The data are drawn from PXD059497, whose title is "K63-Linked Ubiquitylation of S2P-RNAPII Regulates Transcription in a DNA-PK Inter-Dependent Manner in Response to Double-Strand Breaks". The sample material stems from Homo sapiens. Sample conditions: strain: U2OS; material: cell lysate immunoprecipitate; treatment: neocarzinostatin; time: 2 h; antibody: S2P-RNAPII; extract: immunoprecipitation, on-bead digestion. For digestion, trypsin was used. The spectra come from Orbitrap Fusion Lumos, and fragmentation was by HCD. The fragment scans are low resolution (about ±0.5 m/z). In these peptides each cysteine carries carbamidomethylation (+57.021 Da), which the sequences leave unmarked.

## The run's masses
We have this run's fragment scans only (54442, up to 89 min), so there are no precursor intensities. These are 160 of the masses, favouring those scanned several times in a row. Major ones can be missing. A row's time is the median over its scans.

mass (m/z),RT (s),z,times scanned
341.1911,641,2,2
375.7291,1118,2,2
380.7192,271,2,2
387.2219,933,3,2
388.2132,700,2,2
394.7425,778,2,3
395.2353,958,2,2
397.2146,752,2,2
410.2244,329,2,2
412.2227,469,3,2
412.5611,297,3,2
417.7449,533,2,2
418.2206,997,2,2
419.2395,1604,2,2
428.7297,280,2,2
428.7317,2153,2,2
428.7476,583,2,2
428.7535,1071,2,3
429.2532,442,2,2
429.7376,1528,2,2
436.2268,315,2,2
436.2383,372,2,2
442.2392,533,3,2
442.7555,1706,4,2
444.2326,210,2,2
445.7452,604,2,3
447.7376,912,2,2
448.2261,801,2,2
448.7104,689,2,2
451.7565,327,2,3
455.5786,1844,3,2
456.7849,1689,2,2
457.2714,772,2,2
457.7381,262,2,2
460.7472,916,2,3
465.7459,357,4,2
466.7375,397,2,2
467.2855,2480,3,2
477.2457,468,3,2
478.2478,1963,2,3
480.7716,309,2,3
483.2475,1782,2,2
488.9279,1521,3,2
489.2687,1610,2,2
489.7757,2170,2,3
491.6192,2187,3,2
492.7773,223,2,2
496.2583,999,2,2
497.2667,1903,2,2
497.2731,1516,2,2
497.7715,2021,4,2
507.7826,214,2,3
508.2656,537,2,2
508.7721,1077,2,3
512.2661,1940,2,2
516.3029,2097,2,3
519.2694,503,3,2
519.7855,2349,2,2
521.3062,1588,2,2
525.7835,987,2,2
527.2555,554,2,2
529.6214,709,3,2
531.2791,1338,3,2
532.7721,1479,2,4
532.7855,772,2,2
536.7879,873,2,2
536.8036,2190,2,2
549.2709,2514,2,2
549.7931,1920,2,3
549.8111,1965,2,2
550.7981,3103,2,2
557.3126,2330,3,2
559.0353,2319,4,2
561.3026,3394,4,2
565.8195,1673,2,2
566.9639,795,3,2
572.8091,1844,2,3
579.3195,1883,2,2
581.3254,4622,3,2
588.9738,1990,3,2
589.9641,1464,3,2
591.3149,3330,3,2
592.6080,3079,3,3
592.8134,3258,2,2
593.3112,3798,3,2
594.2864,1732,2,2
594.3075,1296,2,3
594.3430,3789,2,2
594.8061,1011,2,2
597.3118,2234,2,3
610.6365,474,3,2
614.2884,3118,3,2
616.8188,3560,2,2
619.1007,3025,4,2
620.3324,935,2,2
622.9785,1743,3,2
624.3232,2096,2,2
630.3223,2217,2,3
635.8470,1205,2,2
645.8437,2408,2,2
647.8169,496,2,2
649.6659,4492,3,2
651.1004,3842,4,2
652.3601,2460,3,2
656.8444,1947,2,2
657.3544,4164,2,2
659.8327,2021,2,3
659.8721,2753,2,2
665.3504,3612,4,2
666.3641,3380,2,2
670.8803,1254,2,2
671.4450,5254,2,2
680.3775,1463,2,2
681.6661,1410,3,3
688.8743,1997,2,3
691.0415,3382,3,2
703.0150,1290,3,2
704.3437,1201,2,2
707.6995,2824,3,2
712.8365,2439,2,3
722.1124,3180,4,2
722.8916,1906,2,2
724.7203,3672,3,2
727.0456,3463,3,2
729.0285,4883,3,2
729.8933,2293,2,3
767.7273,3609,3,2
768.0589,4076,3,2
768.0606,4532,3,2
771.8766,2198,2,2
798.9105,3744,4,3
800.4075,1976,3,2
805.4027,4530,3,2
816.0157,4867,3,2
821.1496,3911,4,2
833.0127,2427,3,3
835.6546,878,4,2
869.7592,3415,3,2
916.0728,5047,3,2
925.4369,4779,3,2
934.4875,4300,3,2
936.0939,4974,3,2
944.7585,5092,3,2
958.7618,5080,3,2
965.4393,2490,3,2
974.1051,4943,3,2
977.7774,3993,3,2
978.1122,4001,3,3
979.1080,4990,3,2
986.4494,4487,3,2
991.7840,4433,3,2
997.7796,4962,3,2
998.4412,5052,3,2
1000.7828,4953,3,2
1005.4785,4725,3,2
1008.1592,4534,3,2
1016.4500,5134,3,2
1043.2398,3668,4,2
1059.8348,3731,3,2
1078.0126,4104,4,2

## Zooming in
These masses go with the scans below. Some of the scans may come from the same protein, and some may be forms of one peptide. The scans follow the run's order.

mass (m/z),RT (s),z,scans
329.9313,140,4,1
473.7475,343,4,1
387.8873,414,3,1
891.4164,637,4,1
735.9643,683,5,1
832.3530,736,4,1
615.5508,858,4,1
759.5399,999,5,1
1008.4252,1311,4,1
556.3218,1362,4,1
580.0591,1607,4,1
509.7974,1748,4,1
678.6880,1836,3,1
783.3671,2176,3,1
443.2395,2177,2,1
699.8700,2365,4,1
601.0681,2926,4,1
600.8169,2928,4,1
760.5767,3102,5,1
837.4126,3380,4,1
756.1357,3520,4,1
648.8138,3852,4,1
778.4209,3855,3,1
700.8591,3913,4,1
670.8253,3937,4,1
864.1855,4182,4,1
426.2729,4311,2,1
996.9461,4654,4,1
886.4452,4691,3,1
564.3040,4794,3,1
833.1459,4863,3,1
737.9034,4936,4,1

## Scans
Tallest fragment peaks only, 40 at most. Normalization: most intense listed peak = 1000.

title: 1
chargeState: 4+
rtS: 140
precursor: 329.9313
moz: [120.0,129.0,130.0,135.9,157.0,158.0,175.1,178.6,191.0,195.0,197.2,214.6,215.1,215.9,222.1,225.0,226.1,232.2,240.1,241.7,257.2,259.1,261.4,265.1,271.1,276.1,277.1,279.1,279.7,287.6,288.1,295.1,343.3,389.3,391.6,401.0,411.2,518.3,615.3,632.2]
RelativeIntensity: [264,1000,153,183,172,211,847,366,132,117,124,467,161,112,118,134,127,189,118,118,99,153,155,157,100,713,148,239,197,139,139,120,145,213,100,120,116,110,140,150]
Potential peptides:
1. RRDEKNELTR (confidence 99%)
From: E3 ubiquitin-protein ligase RBBP6 (RBBP6, Q7Z6E9)
Assigned peaks: 175.1 (y1) | 276.1 (y2) | 389.3 (y3) | 518.3 (y4) | 632.2 (y5) | 214.6 (b3²⁺) | 279.1 (b4²⁺) | 343.3 (b5²⁺) | 158.0 (y1-NH3) | 295.1 (b2-H2O) | 129.0 (a1) | 157.0 (y1-H2O or b2²⁺)

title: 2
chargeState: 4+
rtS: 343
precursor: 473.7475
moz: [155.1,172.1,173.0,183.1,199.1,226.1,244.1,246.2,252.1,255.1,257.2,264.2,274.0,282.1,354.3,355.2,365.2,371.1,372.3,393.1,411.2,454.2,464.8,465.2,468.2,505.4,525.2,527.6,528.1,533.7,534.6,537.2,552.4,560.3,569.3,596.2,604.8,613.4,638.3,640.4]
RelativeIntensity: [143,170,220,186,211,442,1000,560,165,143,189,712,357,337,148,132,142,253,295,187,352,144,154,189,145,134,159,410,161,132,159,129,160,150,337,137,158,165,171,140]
Potential peptides:
1. CLPPSEAASDNHLKKPK (confidence 99%)
From: Elongin-A (ELOA, Q14241)
Assigned peaks: 244.1 (y2) | 372.3 (y3) | 613.4 (y5) | 533.7 (y9²⁺) | 569.3 (y10²⁺) | 604.8 (y11²⁺) | 274.0 (b2) | 371.1 (b3) | 468.2 (b4) | 640.4 (b12²⁺) | 226.1 (y2-H2O) | 537.2 (b5-H2O) | 246.2 (a2)

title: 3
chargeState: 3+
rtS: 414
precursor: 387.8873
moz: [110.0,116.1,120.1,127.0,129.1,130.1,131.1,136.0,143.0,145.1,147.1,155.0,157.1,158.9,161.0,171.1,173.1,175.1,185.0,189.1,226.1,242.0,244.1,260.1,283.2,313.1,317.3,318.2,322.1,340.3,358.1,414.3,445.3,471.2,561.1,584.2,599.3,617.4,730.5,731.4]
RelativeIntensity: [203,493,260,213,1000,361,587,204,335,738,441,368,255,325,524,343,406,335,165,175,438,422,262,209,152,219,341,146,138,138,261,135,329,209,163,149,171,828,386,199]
Potential peptides:
1. TSATALGDKGLK (confidence 99%)
From: Elongin-A (ELOA, Q14241)
Assigned peaks: 147.1 (y1) | 317.3 (y3) | 445.3 (y4) | 617.4 (y6) | 730.5 (y7) | 189.1 (b2) | 260.1 (b3) | 129.1 (y1-H2O) | 599.3 (y6-H2O) | 171.1 (b2-H2O) | 161.0 (a2) | 414.3 (b9-H2O²⁺ or b5-H2O) | 731.4 (y7+i)

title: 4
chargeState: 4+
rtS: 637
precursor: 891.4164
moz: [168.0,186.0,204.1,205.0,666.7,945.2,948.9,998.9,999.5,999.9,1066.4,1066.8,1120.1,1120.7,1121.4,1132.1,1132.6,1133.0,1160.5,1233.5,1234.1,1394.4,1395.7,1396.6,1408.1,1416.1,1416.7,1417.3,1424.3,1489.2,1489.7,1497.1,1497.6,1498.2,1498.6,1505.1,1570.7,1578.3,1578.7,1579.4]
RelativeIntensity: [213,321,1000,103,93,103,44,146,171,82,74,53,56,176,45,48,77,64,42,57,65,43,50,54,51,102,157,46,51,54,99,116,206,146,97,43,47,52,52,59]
Potential peptides: no reliable match

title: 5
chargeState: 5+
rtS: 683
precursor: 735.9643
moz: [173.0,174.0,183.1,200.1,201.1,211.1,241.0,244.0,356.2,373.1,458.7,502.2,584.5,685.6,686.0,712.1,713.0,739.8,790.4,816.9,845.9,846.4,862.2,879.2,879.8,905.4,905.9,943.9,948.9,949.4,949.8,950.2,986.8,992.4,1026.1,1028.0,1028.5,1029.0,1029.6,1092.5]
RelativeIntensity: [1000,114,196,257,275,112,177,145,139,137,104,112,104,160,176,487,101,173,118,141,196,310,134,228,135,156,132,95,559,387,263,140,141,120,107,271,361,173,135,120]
Potential peptides:
1. SLEEDQEPIVSHQKPGKGHSNAFQDRLGASQER with an M+1 precursor (confidence 80%)
From: Elongin-A (ELOA, Q14241), if the peptide is right
Assigned peaks: 458.7 (y8²⁺) | 1028.5 (y19²⁺) | 686.0 (y19³⁺) | 816.9 (y22³⁺) | 845.9 (y23³⁺) | 948.9 (y26³⁺) | 201.1 (b2) | 502.2 (y4-NH3) | 183.1 (b2-H2O) | 173.0 (a2) | 879.2 (b16-H2O²⁺ or y24³⁺) | 1092.5 (b20²⁺ or y20²⁺)

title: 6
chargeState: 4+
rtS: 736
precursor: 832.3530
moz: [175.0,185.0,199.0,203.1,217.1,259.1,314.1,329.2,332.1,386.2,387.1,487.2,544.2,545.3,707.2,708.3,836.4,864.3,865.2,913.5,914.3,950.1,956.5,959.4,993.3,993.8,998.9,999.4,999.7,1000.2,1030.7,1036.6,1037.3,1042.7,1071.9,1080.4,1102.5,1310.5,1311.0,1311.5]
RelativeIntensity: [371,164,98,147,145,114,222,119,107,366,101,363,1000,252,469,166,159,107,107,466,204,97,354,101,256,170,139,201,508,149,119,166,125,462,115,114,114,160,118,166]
Potential peptides:
1. DSEEEFGSERDEYREKSESGGSEYGTGPGR (confidence 99%)
From: Chromodomain-helicase-DNA-binding protein 3 (CHD3, Q12873)
Assigned peaks: 329.2 (y3) | 386.2 (y4) | 487.2 (y5) | 544.2 (y6) | 707.2 (y7) | 836.4 (y8) | 959.4 (y18²⁺) | 913.5 (y25³⁺) | 956.5 (y26³⁺) | 999.4 (y27³⁺) | 203.1 (b2) | 332.1 (b3) | 1310.5 (b23²⁺) | 1071.9 (y20-H2O²⁺) | 185.0 (b2-H2O) | 314.1 (b3-H2O) | 175.0 (y1 or a2) | 864.3 (y24³⁺ or b8-NH3) | 950.1 (y18-H2O²⁺ or y26-H2O³⁺) | 1037.3 (y11 or b17²⁺) | 387.1 (y4+i) | 545.3 (y6+i) | 708.3 (y7+i)

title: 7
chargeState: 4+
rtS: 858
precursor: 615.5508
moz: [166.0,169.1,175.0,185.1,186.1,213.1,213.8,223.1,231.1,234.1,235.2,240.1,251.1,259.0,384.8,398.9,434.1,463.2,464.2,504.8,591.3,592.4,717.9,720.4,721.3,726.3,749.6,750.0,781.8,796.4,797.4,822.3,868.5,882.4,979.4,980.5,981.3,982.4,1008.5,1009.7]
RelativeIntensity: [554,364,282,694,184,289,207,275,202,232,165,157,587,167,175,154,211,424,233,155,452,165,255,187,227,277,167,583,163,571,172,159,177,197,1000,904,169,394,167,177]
Potential peptides:
1. LVPVERNAEPDEQDFEKSNSR (confidence 90%)
From: Elongin-A (ELOA, Q14241)
Assigned peaks: 175.0 (y1) | 463.2 (y4) | 591.3 (y5) | 720.4 (y6) | 434.1 (y7²⁺) | 982.4 (y8) | 726.3 (y12²⁺) | 750.0 (y19³⁺) | 213.1 (b2) | 1008.5 (b9) | 504.8 (b9²⁺) | 781.8 (y13-H2O²⁺) | 185.1 (a2) | 592.4 (y5+i)

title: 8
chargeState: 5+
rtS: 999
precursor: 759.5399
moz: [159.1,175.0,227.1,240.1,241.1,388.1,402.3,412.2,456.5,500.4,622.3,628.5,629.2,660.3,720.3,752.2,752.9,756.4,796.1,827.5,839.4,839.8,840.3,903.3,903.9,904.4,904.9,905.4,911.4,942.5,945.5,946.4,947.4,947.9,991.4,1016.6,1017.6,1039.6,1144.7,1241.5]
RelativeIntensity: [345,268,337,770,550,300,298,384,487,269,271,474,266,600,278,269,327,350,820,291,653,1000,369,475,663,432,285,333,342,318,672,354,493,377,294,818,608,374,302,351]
Potential peptides:
1. EKEEEEEPEGKPSDAESSESSDDEKAWVEEVRK (confidence 90%)
From: Nucleolar protein 10 (NOL10, Q9BSC4)
Assigned peaks: 402.3 (y3) | 660.3 (y5) | 945.5 (y7) | 1016.6 (y8) | 1144.7 (y9) | 752.2 (y12²⁺) | 796.1 (y13²⁺) | 839.4 (y14²⁺) | 903.9 (y15²⁺) | 947.4 (y16²⁺) | 991.4 (y17²⁺) | 827.5 (y22³⁺) | 388.1 (b6²⁺) | 903.3 (b7) | 240.1 (b2-H2O) | 159.1 (imm. W) | 946.4 (y7+i) | 1017.6 (y8+i)

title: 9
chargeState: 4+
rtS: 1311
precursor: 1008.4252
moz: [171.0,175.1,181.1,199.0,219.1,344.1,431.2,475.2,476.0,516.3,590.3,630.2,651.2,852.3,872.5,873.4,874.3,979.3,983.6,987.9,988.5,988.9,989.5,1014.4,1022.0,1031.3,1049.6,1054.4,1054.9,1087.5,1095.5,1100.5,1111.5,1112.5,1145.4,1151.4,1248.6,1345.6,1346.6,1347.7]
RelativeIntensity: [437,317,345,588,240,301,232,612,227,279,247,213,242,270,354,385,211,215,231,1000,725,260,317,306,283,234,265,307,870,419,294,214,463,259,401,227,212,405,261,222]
Potential peptides:
1. MSPTYSSDPESSDYGHVQSPPSCTSPHQMYVDHYR with an M+1 precursor (confidence 90%)
From: Elongin-A (ELOA, Q14241)
Assigned peaks: 175.1 (y1) | 475.2 (y3) | 590.3 (y4) | 852.3 (y6) | 983.6 (y7) | 1111.5 (y8) | 1248.6 (y9) | 1345.6 (y10) | 987.9 (y16²⁺) | 1031.3 (y17²⁺) | 1145.4 (y19²⁺) | 979.3 (y25³⁺) | 219.1 (b2) | 1095.5 (b10 or y18²⁺) | 1112.5 (y8+i) | 1346.6 (y10+i)

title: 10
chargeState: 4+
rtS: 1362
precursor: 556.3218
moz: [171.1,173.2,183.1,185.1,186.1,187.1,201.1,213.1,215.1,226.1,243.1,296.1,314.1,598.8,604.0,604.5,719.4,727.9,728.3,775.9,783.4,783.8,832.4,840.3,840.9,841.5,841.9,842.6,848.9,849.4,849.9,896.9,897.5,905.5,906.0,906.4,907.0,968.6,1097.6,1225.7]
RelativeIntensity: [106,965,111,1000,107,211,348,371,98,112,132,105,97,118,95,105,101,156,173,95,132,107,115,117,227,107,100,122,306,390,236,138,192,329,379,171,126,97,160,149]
Potential peptides:
1. VLTVINQTQKENLRKFYK (confidence 90%)
From: Large ribosomal subunit protein uL29 (RPL35, P42766)
Assigned peaks: 968.6 (y7) | 1097.6 (y8) | 1225.7 (y9) | 728.3 (y11²⁺) | 849.4 (y13²⁺) | 905.5 (y14²⁺) | 213.1 (b2) | 314.1 (b3) | 296.1 (b3-H2O) | 185.1 (a2)

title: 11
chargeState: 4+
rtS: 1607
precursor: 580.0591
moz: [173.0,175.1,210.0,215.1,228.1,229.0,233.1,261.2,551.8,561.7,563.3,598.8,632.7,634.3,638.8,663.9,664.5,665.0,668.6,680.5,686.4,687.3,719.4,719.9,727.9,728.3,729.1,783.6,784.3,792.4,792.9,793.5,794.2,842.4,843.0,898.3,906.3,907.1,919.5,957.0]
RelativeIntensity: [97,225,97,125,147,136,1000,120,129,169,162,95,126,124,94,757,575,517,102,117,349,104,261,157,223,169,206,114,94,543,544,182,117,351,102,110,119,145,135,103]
Potential peptides:
1. FLGSTEVEQPKGTEVVRDAVR (confidence 99%)
From: PTB domain-containing engulfment adapter protein 1 (GULP1, Q9UBP9)
Assigned peaks: 175.1 (y1) | 551.8 (y10²⁺) | 663.9 (y12²⁺) | 727.9 (y13²⁺) | 792.4 (y14²⁺) | 906.3 (y16²⁺) | 957.0 (y17²⁺) | 686.4 (y19³⁺) | 261.2 (b2) | 783.6 (y14-H2O²⁺) | 233.1 (a2) | 842.4 (y15²⁺ or b16-H2O²⁺)

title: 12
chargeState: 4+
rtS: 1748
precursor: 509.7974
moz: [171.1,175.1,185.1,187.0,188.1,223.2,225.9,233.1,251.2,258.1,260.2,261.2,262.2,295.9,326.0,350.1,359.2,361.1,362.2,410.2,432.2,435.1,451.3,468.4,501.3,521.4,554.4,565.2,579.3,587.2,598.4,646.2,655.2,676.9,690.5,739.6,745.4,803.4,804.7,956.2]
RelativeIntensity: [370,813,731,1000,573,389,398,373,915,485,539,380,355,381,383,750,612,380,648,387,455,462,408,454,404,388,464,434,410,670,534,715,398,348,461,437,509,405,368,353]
Potential peptides: unidentified

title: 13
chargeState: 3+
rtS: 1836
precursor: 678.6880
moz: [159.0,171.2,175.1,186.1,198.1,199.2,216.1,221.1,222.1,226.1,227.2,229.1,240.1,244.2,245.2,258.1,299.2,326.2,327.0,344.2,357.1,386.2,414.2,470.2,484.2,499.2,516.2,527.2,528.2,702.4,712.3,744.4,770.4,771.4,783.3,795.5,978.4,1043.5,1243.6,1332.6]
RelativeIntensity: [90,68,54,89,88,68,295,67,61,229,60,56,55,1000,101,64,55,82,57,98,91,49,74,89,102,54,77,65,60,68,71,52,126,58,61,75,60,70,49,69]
Potential peptides:
1. SKQGLDSFDTGKGAGDLLPK (confidence 90%)
From: Elongin-A (ELOA, Q14241)
Assigned peaks: 244.2 (y2) | 357.1 (y3) | 470.2 (y4) | 770.4 (y8) | 216.1 (b2) | 344.2 (b3) | 978.4 (b9) | 484.2 (b15³⁺) | 783.3 (b16²⁺) | 226.1 (y2-H2O) | 198.1 (b2-H2O) | 326.2 (b3-H2O) | 771.4 (y8+i)

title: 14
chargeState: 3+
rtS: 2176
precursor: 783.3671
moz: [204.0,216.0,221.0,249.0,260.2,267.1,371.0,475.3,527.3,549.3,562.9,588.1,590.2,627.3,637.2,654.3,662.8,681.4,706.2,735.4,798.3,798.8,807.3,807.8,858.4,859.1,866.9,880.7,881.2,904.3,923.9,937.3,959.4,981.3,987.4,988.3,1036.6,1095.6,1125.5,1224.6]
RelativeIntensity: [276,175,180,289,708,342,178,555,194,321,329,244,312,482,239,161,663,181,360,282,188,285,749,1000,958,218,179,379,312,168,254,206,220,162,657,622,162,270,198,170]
Potential peptides:
1. GRNQTWDEHEASSDFISQLK (confidence 99%)
From: Trinucleotide repeat-containing gene 18 protein (TNRC18, O15417)
Assigned peaks: 260.2 (y2) | 475.3 (y4) | 735.4 (y6) | 1095.6 (y10) | 1224.6 (y11) | 681.4 (y12²⁺) | 858.4 (b7) | 987.4 (b8) | 562.9 (b9²⁺) | 627.3 (b10²⁺) | 662.8 (b11²⁺) | 706.2 (b12²⁺) | 807.8 (b14²⁺) | 880.7 (b15²⁺) | 937.3 (b16²⁺) | 981.3 (b17²⁺) | 798.3 (b14-H2O²⁺) | 959.4 (a8)

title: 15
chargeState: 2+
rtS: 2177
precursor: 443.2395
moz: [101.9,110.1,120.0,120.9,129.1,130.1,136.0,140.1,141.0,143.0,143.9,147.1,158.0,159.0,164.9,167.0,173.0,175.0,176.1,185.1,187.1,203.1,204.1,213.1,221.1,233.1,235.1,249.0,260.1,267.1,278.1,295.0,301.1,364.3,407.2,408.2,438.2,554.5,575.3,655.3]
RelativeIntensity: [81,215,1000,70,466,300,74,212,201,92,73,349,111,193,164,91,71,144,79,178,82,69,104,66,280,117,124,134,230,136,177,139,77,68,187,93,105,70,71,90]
Potential peptides:
1. ETTFFLK (confidence 98%)
From: ATPase family AAA domain-containing protein 5 (ATAD5, Q96QE3)
Assigned peaks: 147.1 (y1) | 260.1 (y2) | 407.2 (y3) | 554.5 (y4) | 655.3 (y5) | 129.1 (y1-H2O) | 213.1 (b2-H2O) | 101.9 (a1) | 203.1 (a2) | 120.0 (imm. F)

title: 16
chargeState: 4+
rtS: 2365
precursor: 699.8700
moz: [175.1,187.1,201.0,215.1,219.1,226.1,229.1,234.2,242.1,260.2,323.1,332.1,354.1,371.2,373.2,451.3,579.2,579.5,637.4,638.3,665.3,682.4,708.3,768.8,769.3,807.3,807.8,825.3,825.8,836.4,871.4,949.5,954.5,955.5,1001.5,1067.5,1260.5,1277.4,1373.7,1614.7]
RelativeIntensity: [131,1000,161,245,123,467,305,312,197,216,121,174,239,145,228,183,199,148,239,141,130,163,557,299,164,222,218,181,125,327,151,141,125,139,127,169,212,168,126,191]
Potential peptides:
1. LKEDQQTVLKPQFYEIKAGEEFR (confidence 99%)
From: Nucleolar protein 10 (NOL10, Q9BSC4)
Assigned peaks: 175.1 (y1) | 451.3 (y3) | 226.1 (y3²⁺) | 637.4 (y5) | 708.3 (y6) | 836.4 (y7) | 949.5 (y8) | 807.3 (y13²⁺) | 871.4 (y14²⁺) | 242.1 (b2) | 371.2 (b3) | 825.8 (b21³⁺) | 354.1 (b3-NH3) | 825.3 (b7-H2O)

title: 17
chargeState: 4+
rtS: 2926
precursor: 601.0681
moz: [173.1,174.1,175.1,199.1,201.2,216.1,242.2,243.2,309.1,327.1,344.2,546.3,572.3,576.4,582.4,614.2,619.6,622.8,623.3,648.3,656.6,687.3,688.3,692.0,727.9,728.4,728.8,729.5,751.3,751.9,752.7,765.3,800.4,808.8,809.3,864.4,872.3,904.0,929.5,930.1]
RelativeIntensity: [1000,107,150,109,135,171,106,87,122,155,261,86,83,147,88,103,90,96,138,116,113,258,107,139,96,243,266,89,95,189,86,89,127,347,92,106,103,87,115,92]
Potential peptides:
1. SLQSQLQNKESEVLEGAERVR with an M+1 precursor (confidence 99%)
From: Golgin subfamily B member 1 (GOLGB1, Q14789)
Assigned peaks: 175.1 (y1) | 344.2 (y6²⁺) | 929.5 (y8) | 623.3 (y11²⁺) | 751.9 (y13²⁺) | 808.8 (y14²⁺) | 201.2 (b2) | 173.1 (a2) | 687.3 (y6 or y12²⁺)

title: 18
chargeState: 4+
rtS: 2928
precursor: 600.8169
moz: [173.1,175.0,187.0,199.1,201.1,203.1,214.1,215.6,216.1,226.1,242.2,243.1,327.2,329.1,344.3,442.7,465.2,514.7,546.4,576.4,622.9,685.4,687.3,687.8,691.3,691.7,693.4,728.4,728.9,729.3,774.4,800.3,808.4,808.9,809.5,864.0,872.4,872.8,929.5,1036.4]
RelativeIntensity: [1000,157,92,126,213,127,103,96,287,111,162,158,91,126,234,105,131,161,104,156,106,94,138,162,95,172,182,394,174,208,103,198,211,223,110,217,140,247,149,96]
Potential peptides:
1. SLQSQLQNKESEVLEGAERVR (confidence 99%)
From: Golgin subfamily B member 1 (GOLGB1, Q14789)
Assigned peaks: 175.0 (y1) | 215.6 (y3²⁺) | 344.3 (y6²⁺) | 929.5 (y8) | 465.2 (y8²⁺) | 687.8 (y12²⁺) | 808.9 (y14²⁺) | 872.8 (y15²⁺) | 1036.4 (y18²⁺) | 201.1 (b2) | 329.1 (b3) | 173.1 (a2) | 514.7 (b9²⁺ or y9²⁺)

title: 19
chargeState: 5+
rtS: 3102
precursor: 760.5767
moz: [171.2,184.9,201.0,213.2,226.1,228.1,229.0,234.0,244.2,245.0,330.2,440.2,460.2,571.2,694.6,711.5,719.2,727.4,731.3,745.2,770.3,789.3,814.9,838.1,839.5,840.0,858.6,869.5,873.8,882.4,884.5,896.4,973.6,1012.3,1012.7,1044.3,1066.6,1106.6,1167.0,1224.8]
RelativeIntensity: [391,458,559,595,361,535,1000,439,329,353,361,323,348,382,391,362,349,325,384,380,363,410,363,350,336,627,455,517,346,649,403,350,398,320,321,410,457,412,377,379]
Potential peptides:
1. LDTPDINIVLKQDMATEHPQAEVVKQESSMSESK with an M+1 precursor (confidence 75%)
2. LDTPDIN(deam)IVLKQDMATEHPQAEVVKQESSMSESK (confidence 10%)
From: NK-tumor recognition protein (NKTR, P30414)
Assigned peaks, taking the likeliest candidate: 234.0 (y2) | 884.5 (y8) | 1012.3 (y9) | 1167.0 (y21²⁺) | 1224.8 (y22²⁺) | 229.0 (b2) | 330.2 (b3) | 882.4 (b8) | 1044.3 (b28³⁺) | 201.0 (a2)

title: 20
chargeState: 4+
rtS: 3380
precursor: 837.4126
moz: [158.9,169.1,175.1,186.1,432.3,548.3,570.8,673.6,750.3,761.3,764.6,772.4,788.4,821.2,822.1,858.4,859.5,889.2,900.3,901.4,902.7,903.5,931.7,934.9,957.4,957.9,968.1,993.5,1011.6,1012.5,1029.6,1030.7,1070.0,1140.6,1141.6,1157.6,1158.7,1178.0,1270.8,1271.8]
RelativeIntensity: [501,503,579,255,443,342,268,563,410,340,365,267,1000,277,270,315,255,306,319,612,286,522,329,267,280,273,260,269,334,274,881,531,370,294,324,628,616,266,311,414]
Potential peptides:
1. SANPAVSKDFSSHDEINNYLQQIDQLKER (confidence 90%)
From: Golgin subfamily B member 1 (GOLGB1, Q14789)
Assigned peaks: 175.1 (y1) | 432.3 (y3) | 673.6 (y5) | 788.4 (y6) | 901.4 (y7) | 1029.6 (y8) | 1157.6 (y9) | 1270.8 (y10) | 993.5 (y25³⁺) | 158.9 (b2) | 900.3 (b17²⁺) | 957.4 (b18²⁺) | 934.9 (b25³⁺) | 1140.6 (y9-NH3) | 1030.7 (y8+i)

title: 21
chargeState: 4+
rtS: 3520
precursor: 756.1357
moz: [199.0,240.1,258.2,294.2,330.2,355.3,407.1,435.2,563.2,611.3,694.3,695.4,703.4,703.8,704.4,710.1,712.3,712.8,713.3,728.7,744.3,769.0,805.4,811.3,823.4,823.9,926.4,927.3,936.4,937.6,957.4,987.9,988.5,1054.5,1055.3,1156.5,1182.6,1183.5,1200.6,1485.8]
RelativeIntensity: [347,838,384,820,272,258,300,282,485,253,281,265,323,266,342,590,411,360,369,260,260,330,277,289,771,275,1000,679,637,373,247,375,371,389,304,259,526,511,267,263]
Potential peptides:
1. YRDQFTDQQKLIYEEKLEASELFK (confidence 99%)
From: Unconventional myosin-Ib (MYO1B, O43795)
Assigned peaks: 294.2 (y2) | 694.3 (y6) | 823.4 (y7) | 936.4 (y8) | 1485.8 (y12) | 1156.5 (y19²⁺) | 435.2 (b3) | 563.2 (b4) | 811.3 (b6) | 926.4 (b7) | 1054.5 (b8) | 1182.6 (b9) | 712.3 (b11²⁺) | 769.0 (b12²⁺) | 1200.6 (b19²⁺) | 805.4 (y7-H2O) | 407.1 (y3 or a3) | 927.3 (b7+i) | 937.6 (y8+i) | 1055.3 (b8+i)

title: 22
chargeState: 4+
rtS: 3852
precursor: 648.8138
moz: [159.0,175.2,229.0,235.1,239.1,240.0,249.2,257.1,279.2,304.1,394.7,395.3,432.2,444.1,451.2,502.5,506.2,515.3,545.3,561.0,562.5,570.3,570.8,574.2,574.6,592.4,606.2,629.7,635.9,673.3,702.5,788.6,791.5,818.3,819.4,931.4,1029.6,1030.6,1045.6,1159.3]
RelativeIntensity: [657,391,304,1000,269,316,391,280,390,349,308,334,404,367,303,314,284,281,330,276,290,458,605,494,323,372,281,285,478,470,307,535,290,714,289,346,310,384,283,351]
Relative to scan 20, this peptide measures about 754.40 Da lighter. Recurring here: scan 20's y1, y3, y5 and y8.
Potential peptides:
1. DFSSHDEINNYLQQIDQLKER (confidence 99%)
From: Golgin subfamily B member 1 (GOLGB1, Q14789)
Assigned peaks: 175.2 (y1) | 304.1 (y2) | 432.2 (y3) | 545.3 (y4) | 673.3 (y5) | 394.7 (y6²⁺) | 451.2 (y7²⁺) | 1029.6 (y8) | 515.3 (y8²⁺) | 635.9 (y10²⁺) | 592.4 (y14³⁺) | 574.2 (b5) | 818.3 (b7) | 931.4 (b8) | 1045.6 (b9) | 235.1 (a2) | 629.7 (y15-H2O³⁺ or y15-NH3³⁺) | 819.4 (b7+i)

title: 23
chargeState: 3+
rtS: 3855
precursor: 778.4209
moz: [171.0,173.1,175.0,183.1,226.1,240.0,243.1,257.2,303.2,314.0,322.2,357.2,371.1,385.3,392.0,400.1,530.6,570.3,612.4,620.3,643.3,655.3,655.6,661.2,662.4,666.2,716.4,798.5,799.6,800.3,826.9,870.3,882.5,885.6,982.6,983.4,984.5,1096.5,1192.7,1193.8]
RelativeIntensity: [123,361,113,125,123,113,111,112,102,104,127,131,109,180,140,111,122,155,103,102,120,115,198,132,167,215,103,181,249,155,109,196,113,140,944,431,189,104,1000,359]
Potential peptides:
1. GPKGESVGSITQPLPSSYLIFR (confidence 99%)
From: Oxysterol-binding protein-related protein 5 (OSBPL5, Q9H0X9)
Assigned peaks: 322.2 (y2) | 798.5 (y6) | 885.6 (y7) | 982.6 (y8) | 1192.7 (y10) | 661.2 (y11²⁺) | 655.3 (b7) | 799.6 (b9) | 620.3 (b13²⁺) | 400.1 (y6²⁺ or b9²⁺) | 983.4 (y8+i) | 1193.8 (y10+i)

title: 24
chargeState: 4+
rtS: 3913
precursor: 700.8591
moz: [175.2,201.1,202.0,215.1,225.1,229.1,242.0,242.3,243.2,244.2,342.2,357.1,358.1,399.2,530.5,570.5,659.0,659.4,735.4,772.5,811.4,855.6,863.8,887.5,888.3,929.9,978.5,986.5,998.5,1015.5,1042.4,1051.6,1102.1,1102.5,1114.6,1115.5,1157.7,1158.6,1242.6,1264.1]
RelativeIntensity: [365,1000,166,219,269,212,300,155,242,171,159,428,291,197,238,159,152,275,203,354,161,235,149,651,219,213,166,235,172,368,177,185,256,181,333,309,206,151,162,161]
Potential peptides:
1. IQDLETENMELKNKVQDLENQLR (confidence 99%)
From: PTB domain-containing engulfment adapter protein 1 (GULP1, Q9UBP9)
Assigned peaks: 175.2 (y1) | 530.5 (y4) | 659.4 (y5) | 772.5 (y6) | 887.5 (y7) | 1015.5 (y8) | 1114.6 (y9) | 1242.6 (y10) | 929.9 (y15²⁺) | 986.5 (y16²⁺) | 242.3 (b2) | 357.1 (b3) | 659.0 (b11²⁺) | 399.2 (y3-NH3) | 998.5 (y8-NH3) | 225.1 (b2-NH3) | 811.4 (b7-H2O)

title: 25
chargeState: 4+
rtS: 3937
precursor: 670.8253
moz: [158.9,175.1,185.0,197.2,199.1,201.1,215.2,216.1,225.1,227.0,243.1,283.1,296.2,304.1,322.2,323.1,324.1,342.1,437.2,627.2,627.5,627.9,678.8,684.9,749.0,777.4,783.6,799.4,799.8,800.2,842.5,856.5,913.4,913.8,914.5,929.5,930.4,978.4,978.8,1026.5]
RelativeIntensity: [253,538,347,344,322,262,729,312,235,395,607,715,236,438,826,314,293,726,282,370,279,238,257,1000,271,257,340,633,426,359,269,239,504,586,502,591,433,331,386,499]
Potential peptides:
1. ELVLSSPEDLTQDFEEMKREER (confidence 99%)
From: Microtubule-associated protein 1A (MAP1A, P78559)
Assigned peaks: 175.1 (y1) | 304.1 (y2) | 627.5 (y9²⁺) | 749.0 (y11²⁺) | 799.4 (y12²⁺) | 913.8 (y14²⁺) | 978.4 (y15²⁺) | 1026.5 (y16²⁺) | 243.1 (b2) | 342.1 (b3) | 678.8 (y16-H2O³⁺) | 225.1 (b2-H2O) | 437.2 (b4-H2O) | 215.2 (a2) | 684.9 (y16³⁺ or y10²⁺)

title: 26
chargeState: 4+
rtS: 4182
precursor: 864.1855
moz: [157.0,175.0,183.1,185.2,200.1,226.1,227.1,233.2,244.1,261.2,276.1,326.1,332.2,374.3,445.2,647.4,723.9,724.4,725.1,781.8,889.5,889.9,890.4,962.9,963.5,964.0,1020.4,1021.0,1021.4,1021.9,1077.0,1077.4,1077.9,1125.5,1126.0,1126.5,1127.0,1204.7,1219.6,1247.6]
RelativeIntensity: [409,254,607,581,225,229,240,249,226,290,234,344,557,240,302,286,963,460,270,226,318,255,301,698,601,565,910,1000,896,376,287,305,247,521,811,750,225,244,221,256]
Potential peptides:
1. LAFLLFKQDQPIDFSEDARPSPCYQLAQR (confidence 99%)
From: Large ribosomal subunit protein mL38 (MRPL38, Q96DV4)
Assigned peaks: 175.0 (y1) | 374.3 (y3) | 244.1 (y4²⁺) | 1219.6 (y10) | 723.9 (y12²⁺) | 781.8 (y13²⁺) | 889.5 (y15²⁺) | 962.9 (y16²⁺) | 1021.0 (y17²⁺) | 1077.4 (y18²⁺) | 1126.0 (y19²⁺) | 1247.6 (y21²⁺) | 185.2 (b2) | 332.2 (b3) | 445.2 (b4) | 1204.7 (b10) | 157.0 (a2 or y1-H2O)

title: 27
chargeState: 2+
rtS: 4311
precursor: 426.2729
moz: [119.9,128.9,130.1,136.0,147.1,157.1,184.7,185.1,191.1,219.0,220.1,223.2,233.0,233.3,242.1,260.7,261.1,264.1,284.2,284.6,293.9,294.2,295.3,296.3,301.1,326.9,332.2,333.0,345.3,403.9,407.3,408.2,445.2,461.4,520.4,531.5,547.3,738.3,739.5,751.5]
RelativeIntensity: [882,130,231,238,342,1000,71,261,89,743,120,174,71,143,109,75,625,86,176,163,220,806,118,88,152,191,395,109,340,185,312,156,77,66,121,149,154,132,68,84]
Compared with scan 26, this peptide measures about 2602.18 Da lighter. Shared peaks include that scan's b2, b3 and b4.
Potential peptides:
1. LAFLLFK (confidence 99%)
From: Large ribosomal subunit protein mL38 (MRPL38, Q96DV4)
Assigned peaks: 147.1 (y1) | 294.2 (y2) | 407.3 (y3) | 520.4 (y4) | 261.1 (y4²⁺) | 738.3 (y6) | 185.1 (b2) | 332.2 (b3) | 445.2 (b4) | 130.1 (y1-NH3) | 157.1 (a2) | 119.9 (imm. F)

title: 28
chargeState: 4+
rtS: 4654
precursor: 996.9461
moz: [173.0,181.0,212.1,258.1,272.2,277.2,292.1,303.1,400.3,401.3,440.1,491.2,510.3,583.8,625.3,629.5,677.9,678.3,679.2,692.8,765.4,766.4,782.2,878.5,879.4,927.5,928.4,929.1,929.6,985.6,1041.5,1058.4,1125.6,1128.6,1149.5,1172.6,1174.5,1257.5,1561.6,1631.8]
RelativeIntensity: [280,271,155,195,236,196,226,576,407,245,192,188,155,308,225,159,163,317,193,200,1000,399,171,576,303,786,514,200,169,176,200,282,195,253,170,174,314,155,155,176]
Potential peptides:
1. SLGSLPKVEETDMEDEFEQPTMSFESYLSYDQPR (confidence 90%)
From: Elongin-A (ELOA, Q14241)
Assigned peaks: 272.2 (y2) | 400.3 (y3) | 678.3 (y5) | 765.4 (y6) | 878.5 (y7) | 1041.5 (y8) | 1128.6 (y9) | 1257.5 (y10) | 1631.8 (b15) | 173.0 (a2 or b4²⁺) | 258.1 (b3 or y4²⁺) | 440.1 (y7²⁺ or b5-H2O) | 766.4 (y6+i) | 879.4 (y7+i)

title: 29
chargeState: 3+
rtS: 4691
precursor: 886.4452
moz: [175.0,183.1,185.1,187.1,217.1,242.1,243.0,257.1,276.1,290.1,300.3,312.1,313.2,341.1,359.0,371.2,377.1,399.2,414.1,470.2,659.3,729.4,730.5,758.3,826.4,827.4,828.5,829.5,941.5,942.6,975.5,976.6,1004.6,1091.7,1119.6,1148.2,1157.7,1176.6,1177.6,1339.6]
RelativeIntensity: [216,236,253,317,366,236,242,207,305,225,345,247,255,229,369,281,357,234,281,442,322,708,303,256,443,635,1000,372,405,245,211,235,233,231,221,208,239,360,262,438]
Potential peptides:
1. KLASGFGEDVDGYCDTIVAVAEVIK with an M+1 precursor (confidence 90%)
From: Exocyst complex component 3 (EXOC3, O60645)
Assigned peaks: 359.0 (y3) | 729.4 (y7) | 828.5 (y8) | 941.5 (y9) | 1157.7 (y11) | 659.3 (y12²⁺) | 242.1 (b2) | 313.2 (b3) | 1119.6 (b11) | 1176.6 (b12) | 1339.6 (b13) | 470.2 (y4-H2O) | 1091.7 (y20-H2O²⁺) | 730.5 (y7+i) | 829.5 (y8+i) | 942.6 (y9+i) | 1177.6 (b12+i)

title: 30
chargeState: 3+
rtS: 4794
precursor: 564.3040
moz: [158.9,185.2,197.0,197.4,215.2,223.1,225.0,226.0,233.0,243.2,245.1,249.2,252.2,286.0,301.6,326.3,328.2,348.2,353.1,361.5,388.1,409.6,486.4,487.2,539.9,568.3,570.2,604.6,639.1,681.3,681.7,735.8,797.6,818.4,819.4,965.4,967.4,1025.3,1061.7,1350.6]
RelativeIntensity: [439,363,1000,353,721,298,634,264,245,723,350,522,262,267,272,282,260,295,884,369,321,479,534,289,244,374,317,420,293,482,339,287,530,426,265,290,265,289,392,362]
Potential peptides:
1. ELQLEIFHLVMYR (confidence 99%)
From: Chromodomain-helicase-DNA-binding protein 3 (CHD3, Q12873)
Assigned peaks: 568.3 (y4) | 681.3 (y5) | 818.4 (y6) | 409.6 (y6²⁺) | 965.4 (y7) | 539.9 (y8²⁺) | 604.6 (y9²⁺) | 243.2 (b2) | 215.2 (a2) | 819.4 (y6+i)

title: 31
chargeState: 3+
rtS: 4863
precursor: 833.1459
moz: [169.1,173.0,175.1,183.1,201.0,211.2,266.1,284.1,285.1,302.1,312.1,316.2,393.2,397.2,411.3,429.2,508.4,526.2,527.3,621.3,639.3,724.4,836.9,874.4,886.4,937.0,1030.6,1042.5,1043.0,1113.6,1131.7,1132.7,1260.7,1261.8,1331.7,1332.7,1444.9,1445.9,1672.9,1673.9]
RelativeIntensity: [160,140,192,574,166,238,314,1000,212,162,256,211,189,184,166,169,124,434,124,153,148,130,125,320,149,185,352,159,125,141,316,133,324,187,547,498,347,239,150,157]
Potential peptides:
1. LSTLPITVDILAETGVGKTVNSLR (confidence 99%)
From: Elongin-A (ELOA, Q14241)
Assigned peaks: 175.1 (y1) | 874.4 (y8) | 1030.6 (y10) | 1131.7 (y11) | 1260.7 (y12) | 1331.7 (y13) | 1444.9 (y14) | 1672.9 (y16) | 836.9 (y16²⁺) | 886.4 (y17²⁺) | 937.0 (y18²⁺) | 1042.5 (y20²⁺) | 201.0 (b2) | 302.1 (b3) | 1113.6 (y11-H2O) | 183.1 (b2-H2O) | 284.1 (b3-H2O) | 397.2 (b4-H2O) | 1132.7 (y11+i) | 1261.8 (y12+i) | 1332.7 (y13+i) | 1445.9 (y14+i) | 1673.9 (y16+i)

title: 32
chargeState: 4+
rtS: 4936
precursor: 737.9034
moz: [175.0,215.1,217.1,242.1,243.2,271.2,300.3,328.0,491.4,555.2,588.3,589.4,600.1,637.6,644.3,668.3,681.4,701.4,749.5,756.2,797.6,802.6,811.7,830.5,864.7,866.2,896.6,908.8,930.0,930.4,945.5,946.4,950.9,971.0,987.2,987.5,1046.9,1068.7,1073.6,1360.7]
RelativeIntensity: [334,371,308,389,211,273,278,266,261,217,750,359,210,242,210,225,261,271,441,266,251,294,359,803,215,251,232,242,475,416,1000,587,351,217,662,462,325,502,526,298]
Potential peptides:
1. VKESEIQYLKQEISSLKDELQTALR (confidence 99%)
From: Myosin phosphatase Rho-interacting protein (MPRIP, Q6WCQ1)
Assigned peaks: 175.0 (y1) | 588.3 (y5) | 701.4 (y6) | 830.5 (y7) | 945.5 (y8) | 1073.6 (y9) | 637.6 (y11²⁺) | 1360.7 (y12) | 866.2 (y15²⁺) | 930.0 (y16²⁺) | 950.9 (y24³⁺) | 271.2 (y2-NH3) | 555.2 (b5-H2O) | 668.3 (b6-H2O) | 589.4 (y5+i) | 946.4 (y8+i)

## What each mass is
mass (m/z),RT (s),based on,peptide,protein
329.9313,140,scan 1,RRDEKNELTR,RBBP6
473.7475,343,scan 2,CLPPSEAASDNHLKKPK,ELOA
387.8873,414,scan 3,TSATALGDKGLK,ELOA
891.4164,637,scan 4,unlabelled,-
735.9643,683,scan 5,SLEEDQEPIVSHQKPGKGHSNAFQDRLGASQER with an M+1 precursor (uncertain),"ELOA, if the peptide is right"
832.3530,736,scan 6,DSEEEFGSERDEYREKSESGGSEYGTGPGR,CHD3
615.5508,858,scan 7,LVPVERNAEPDEQDFEKSNSR,ELOA
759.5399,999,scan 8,EKEEEEEPEGKPSDAESSESSDDEKAWVEEVRK,NOL10
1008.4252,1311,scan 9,MSPTYSSDPESSDYGHVQSPPSCTSPHQMYVDHYR with an M+1 precursor,ELOA
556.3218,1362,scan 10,VLTVINQTQKENLRKFYK,RPL35
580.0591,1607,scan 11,FLGSTEVEQPKGTEVVRDAVR,GULP1
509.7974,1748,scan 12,unlabelled,-
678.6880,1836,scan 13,SKQGLDSFDTGKGAGDLLPK,ELOA
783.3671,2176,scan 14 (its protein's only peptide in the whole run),GRNQTWDEHEASSDFISQLK,TNRC18 (rests on one peptide)
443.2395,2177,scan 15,ETTFFLK,ATAD5
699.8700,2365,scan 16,LKEDQQTVLKPQFYEIKAGEEFR,NOL10
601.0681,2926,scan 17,SLQSQLQNKESEVLEGAERVR with an M+1 precursor,GOLGB1
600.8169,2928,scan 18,SLQSQLQNKESEVLEGAERVR,GOLGB1
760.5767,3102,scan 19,LDTPDINIVLKQDMATEHPQAEVVKQESSMSESK with an M+1 precursor (uncertain),NKTR
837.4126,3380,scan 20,SANPAVSKDFSSHDEINNYLQQIDQLKER,GOLGB1
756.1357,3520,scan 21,YRDQFTDQQKLIYEEKLEASELFK,MYO1B
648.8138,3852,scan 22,DFSSHDEINNYLQQIDQLKER,GOLGB1
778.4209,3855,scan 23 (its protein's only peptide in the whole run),GPKGESVGSITQPLPSSYLIFR,OSBPL5 (rests on one peptide)
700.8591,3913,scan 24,IQDLETENMELKNKVQDLENQLR,GULP1
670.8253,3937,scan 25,ELVLSSPEDLTQDFEEMKREER,MAP1A
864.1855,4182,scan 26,LAFLLFKQDQPIDFSEDARPSPCYQLAQR,MRPL38
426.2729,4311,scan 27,LAFLLFK,MRPL38
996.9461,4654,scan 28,SLGSLPKVEETDMEDEFEQPTMSFESYLSYDQPR,ELOA
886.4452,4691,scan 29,KLASGFGEDVDGYCDTIVAVAEVIK with an M+1 precursor,EXOC3
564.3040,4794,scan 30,ELQLEIFHLVMYR,CHD3
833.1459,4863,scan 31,LSTLPITVDILAETGVGKTVNSLR,ELOA
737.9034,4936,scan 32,VKESEIQYLKQEISSLKDELQTALR,MPRIP

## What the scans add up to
- Scans 2, 3, 7, 9, 13, 28 and 31: 7 peptides of Elongin-A (ELOA, Q14241). These scans cover residues 33-56, 75-95, 161-195, 313-329, 341-360, 384-417 and 426-437 of its 772 residues. Scan 5 may belong here too.
- Scans 6 and 30: 2 peptides of Chromodomain-helicase-DNA-binding protein 3 (CHD3, Q12873). These scans cover residues 72-101 and 567-579 of its 2000 residues.
- Scans 8 and 16: 2 peptides of Nucleolar protein 10 (NOL10, Q9BSC4). These scans cover residues 531-563 and 580-602 of its 688 residues.
- Scans 11 and 24: 2 peptides of PTB domain-containing engulfment adapter protein 1 (GULP1, Q9UBP9). These scans cover residues 31-51 and 173-195 of its 304 residues.
- Scans 17, 18, 20 and 22: 3 peptides of Golgin subfamily B member 1 (GOLGB1, Q14789). These scans cover residues 835-855 and 1820-1848 of its 3259 residues.
- Scans 26 and 27: 2 peptides of Large ribosomal subunit protein mL38 (MRPL38, Q96DV4). These scans cover residues 268-296 of its 380 residues.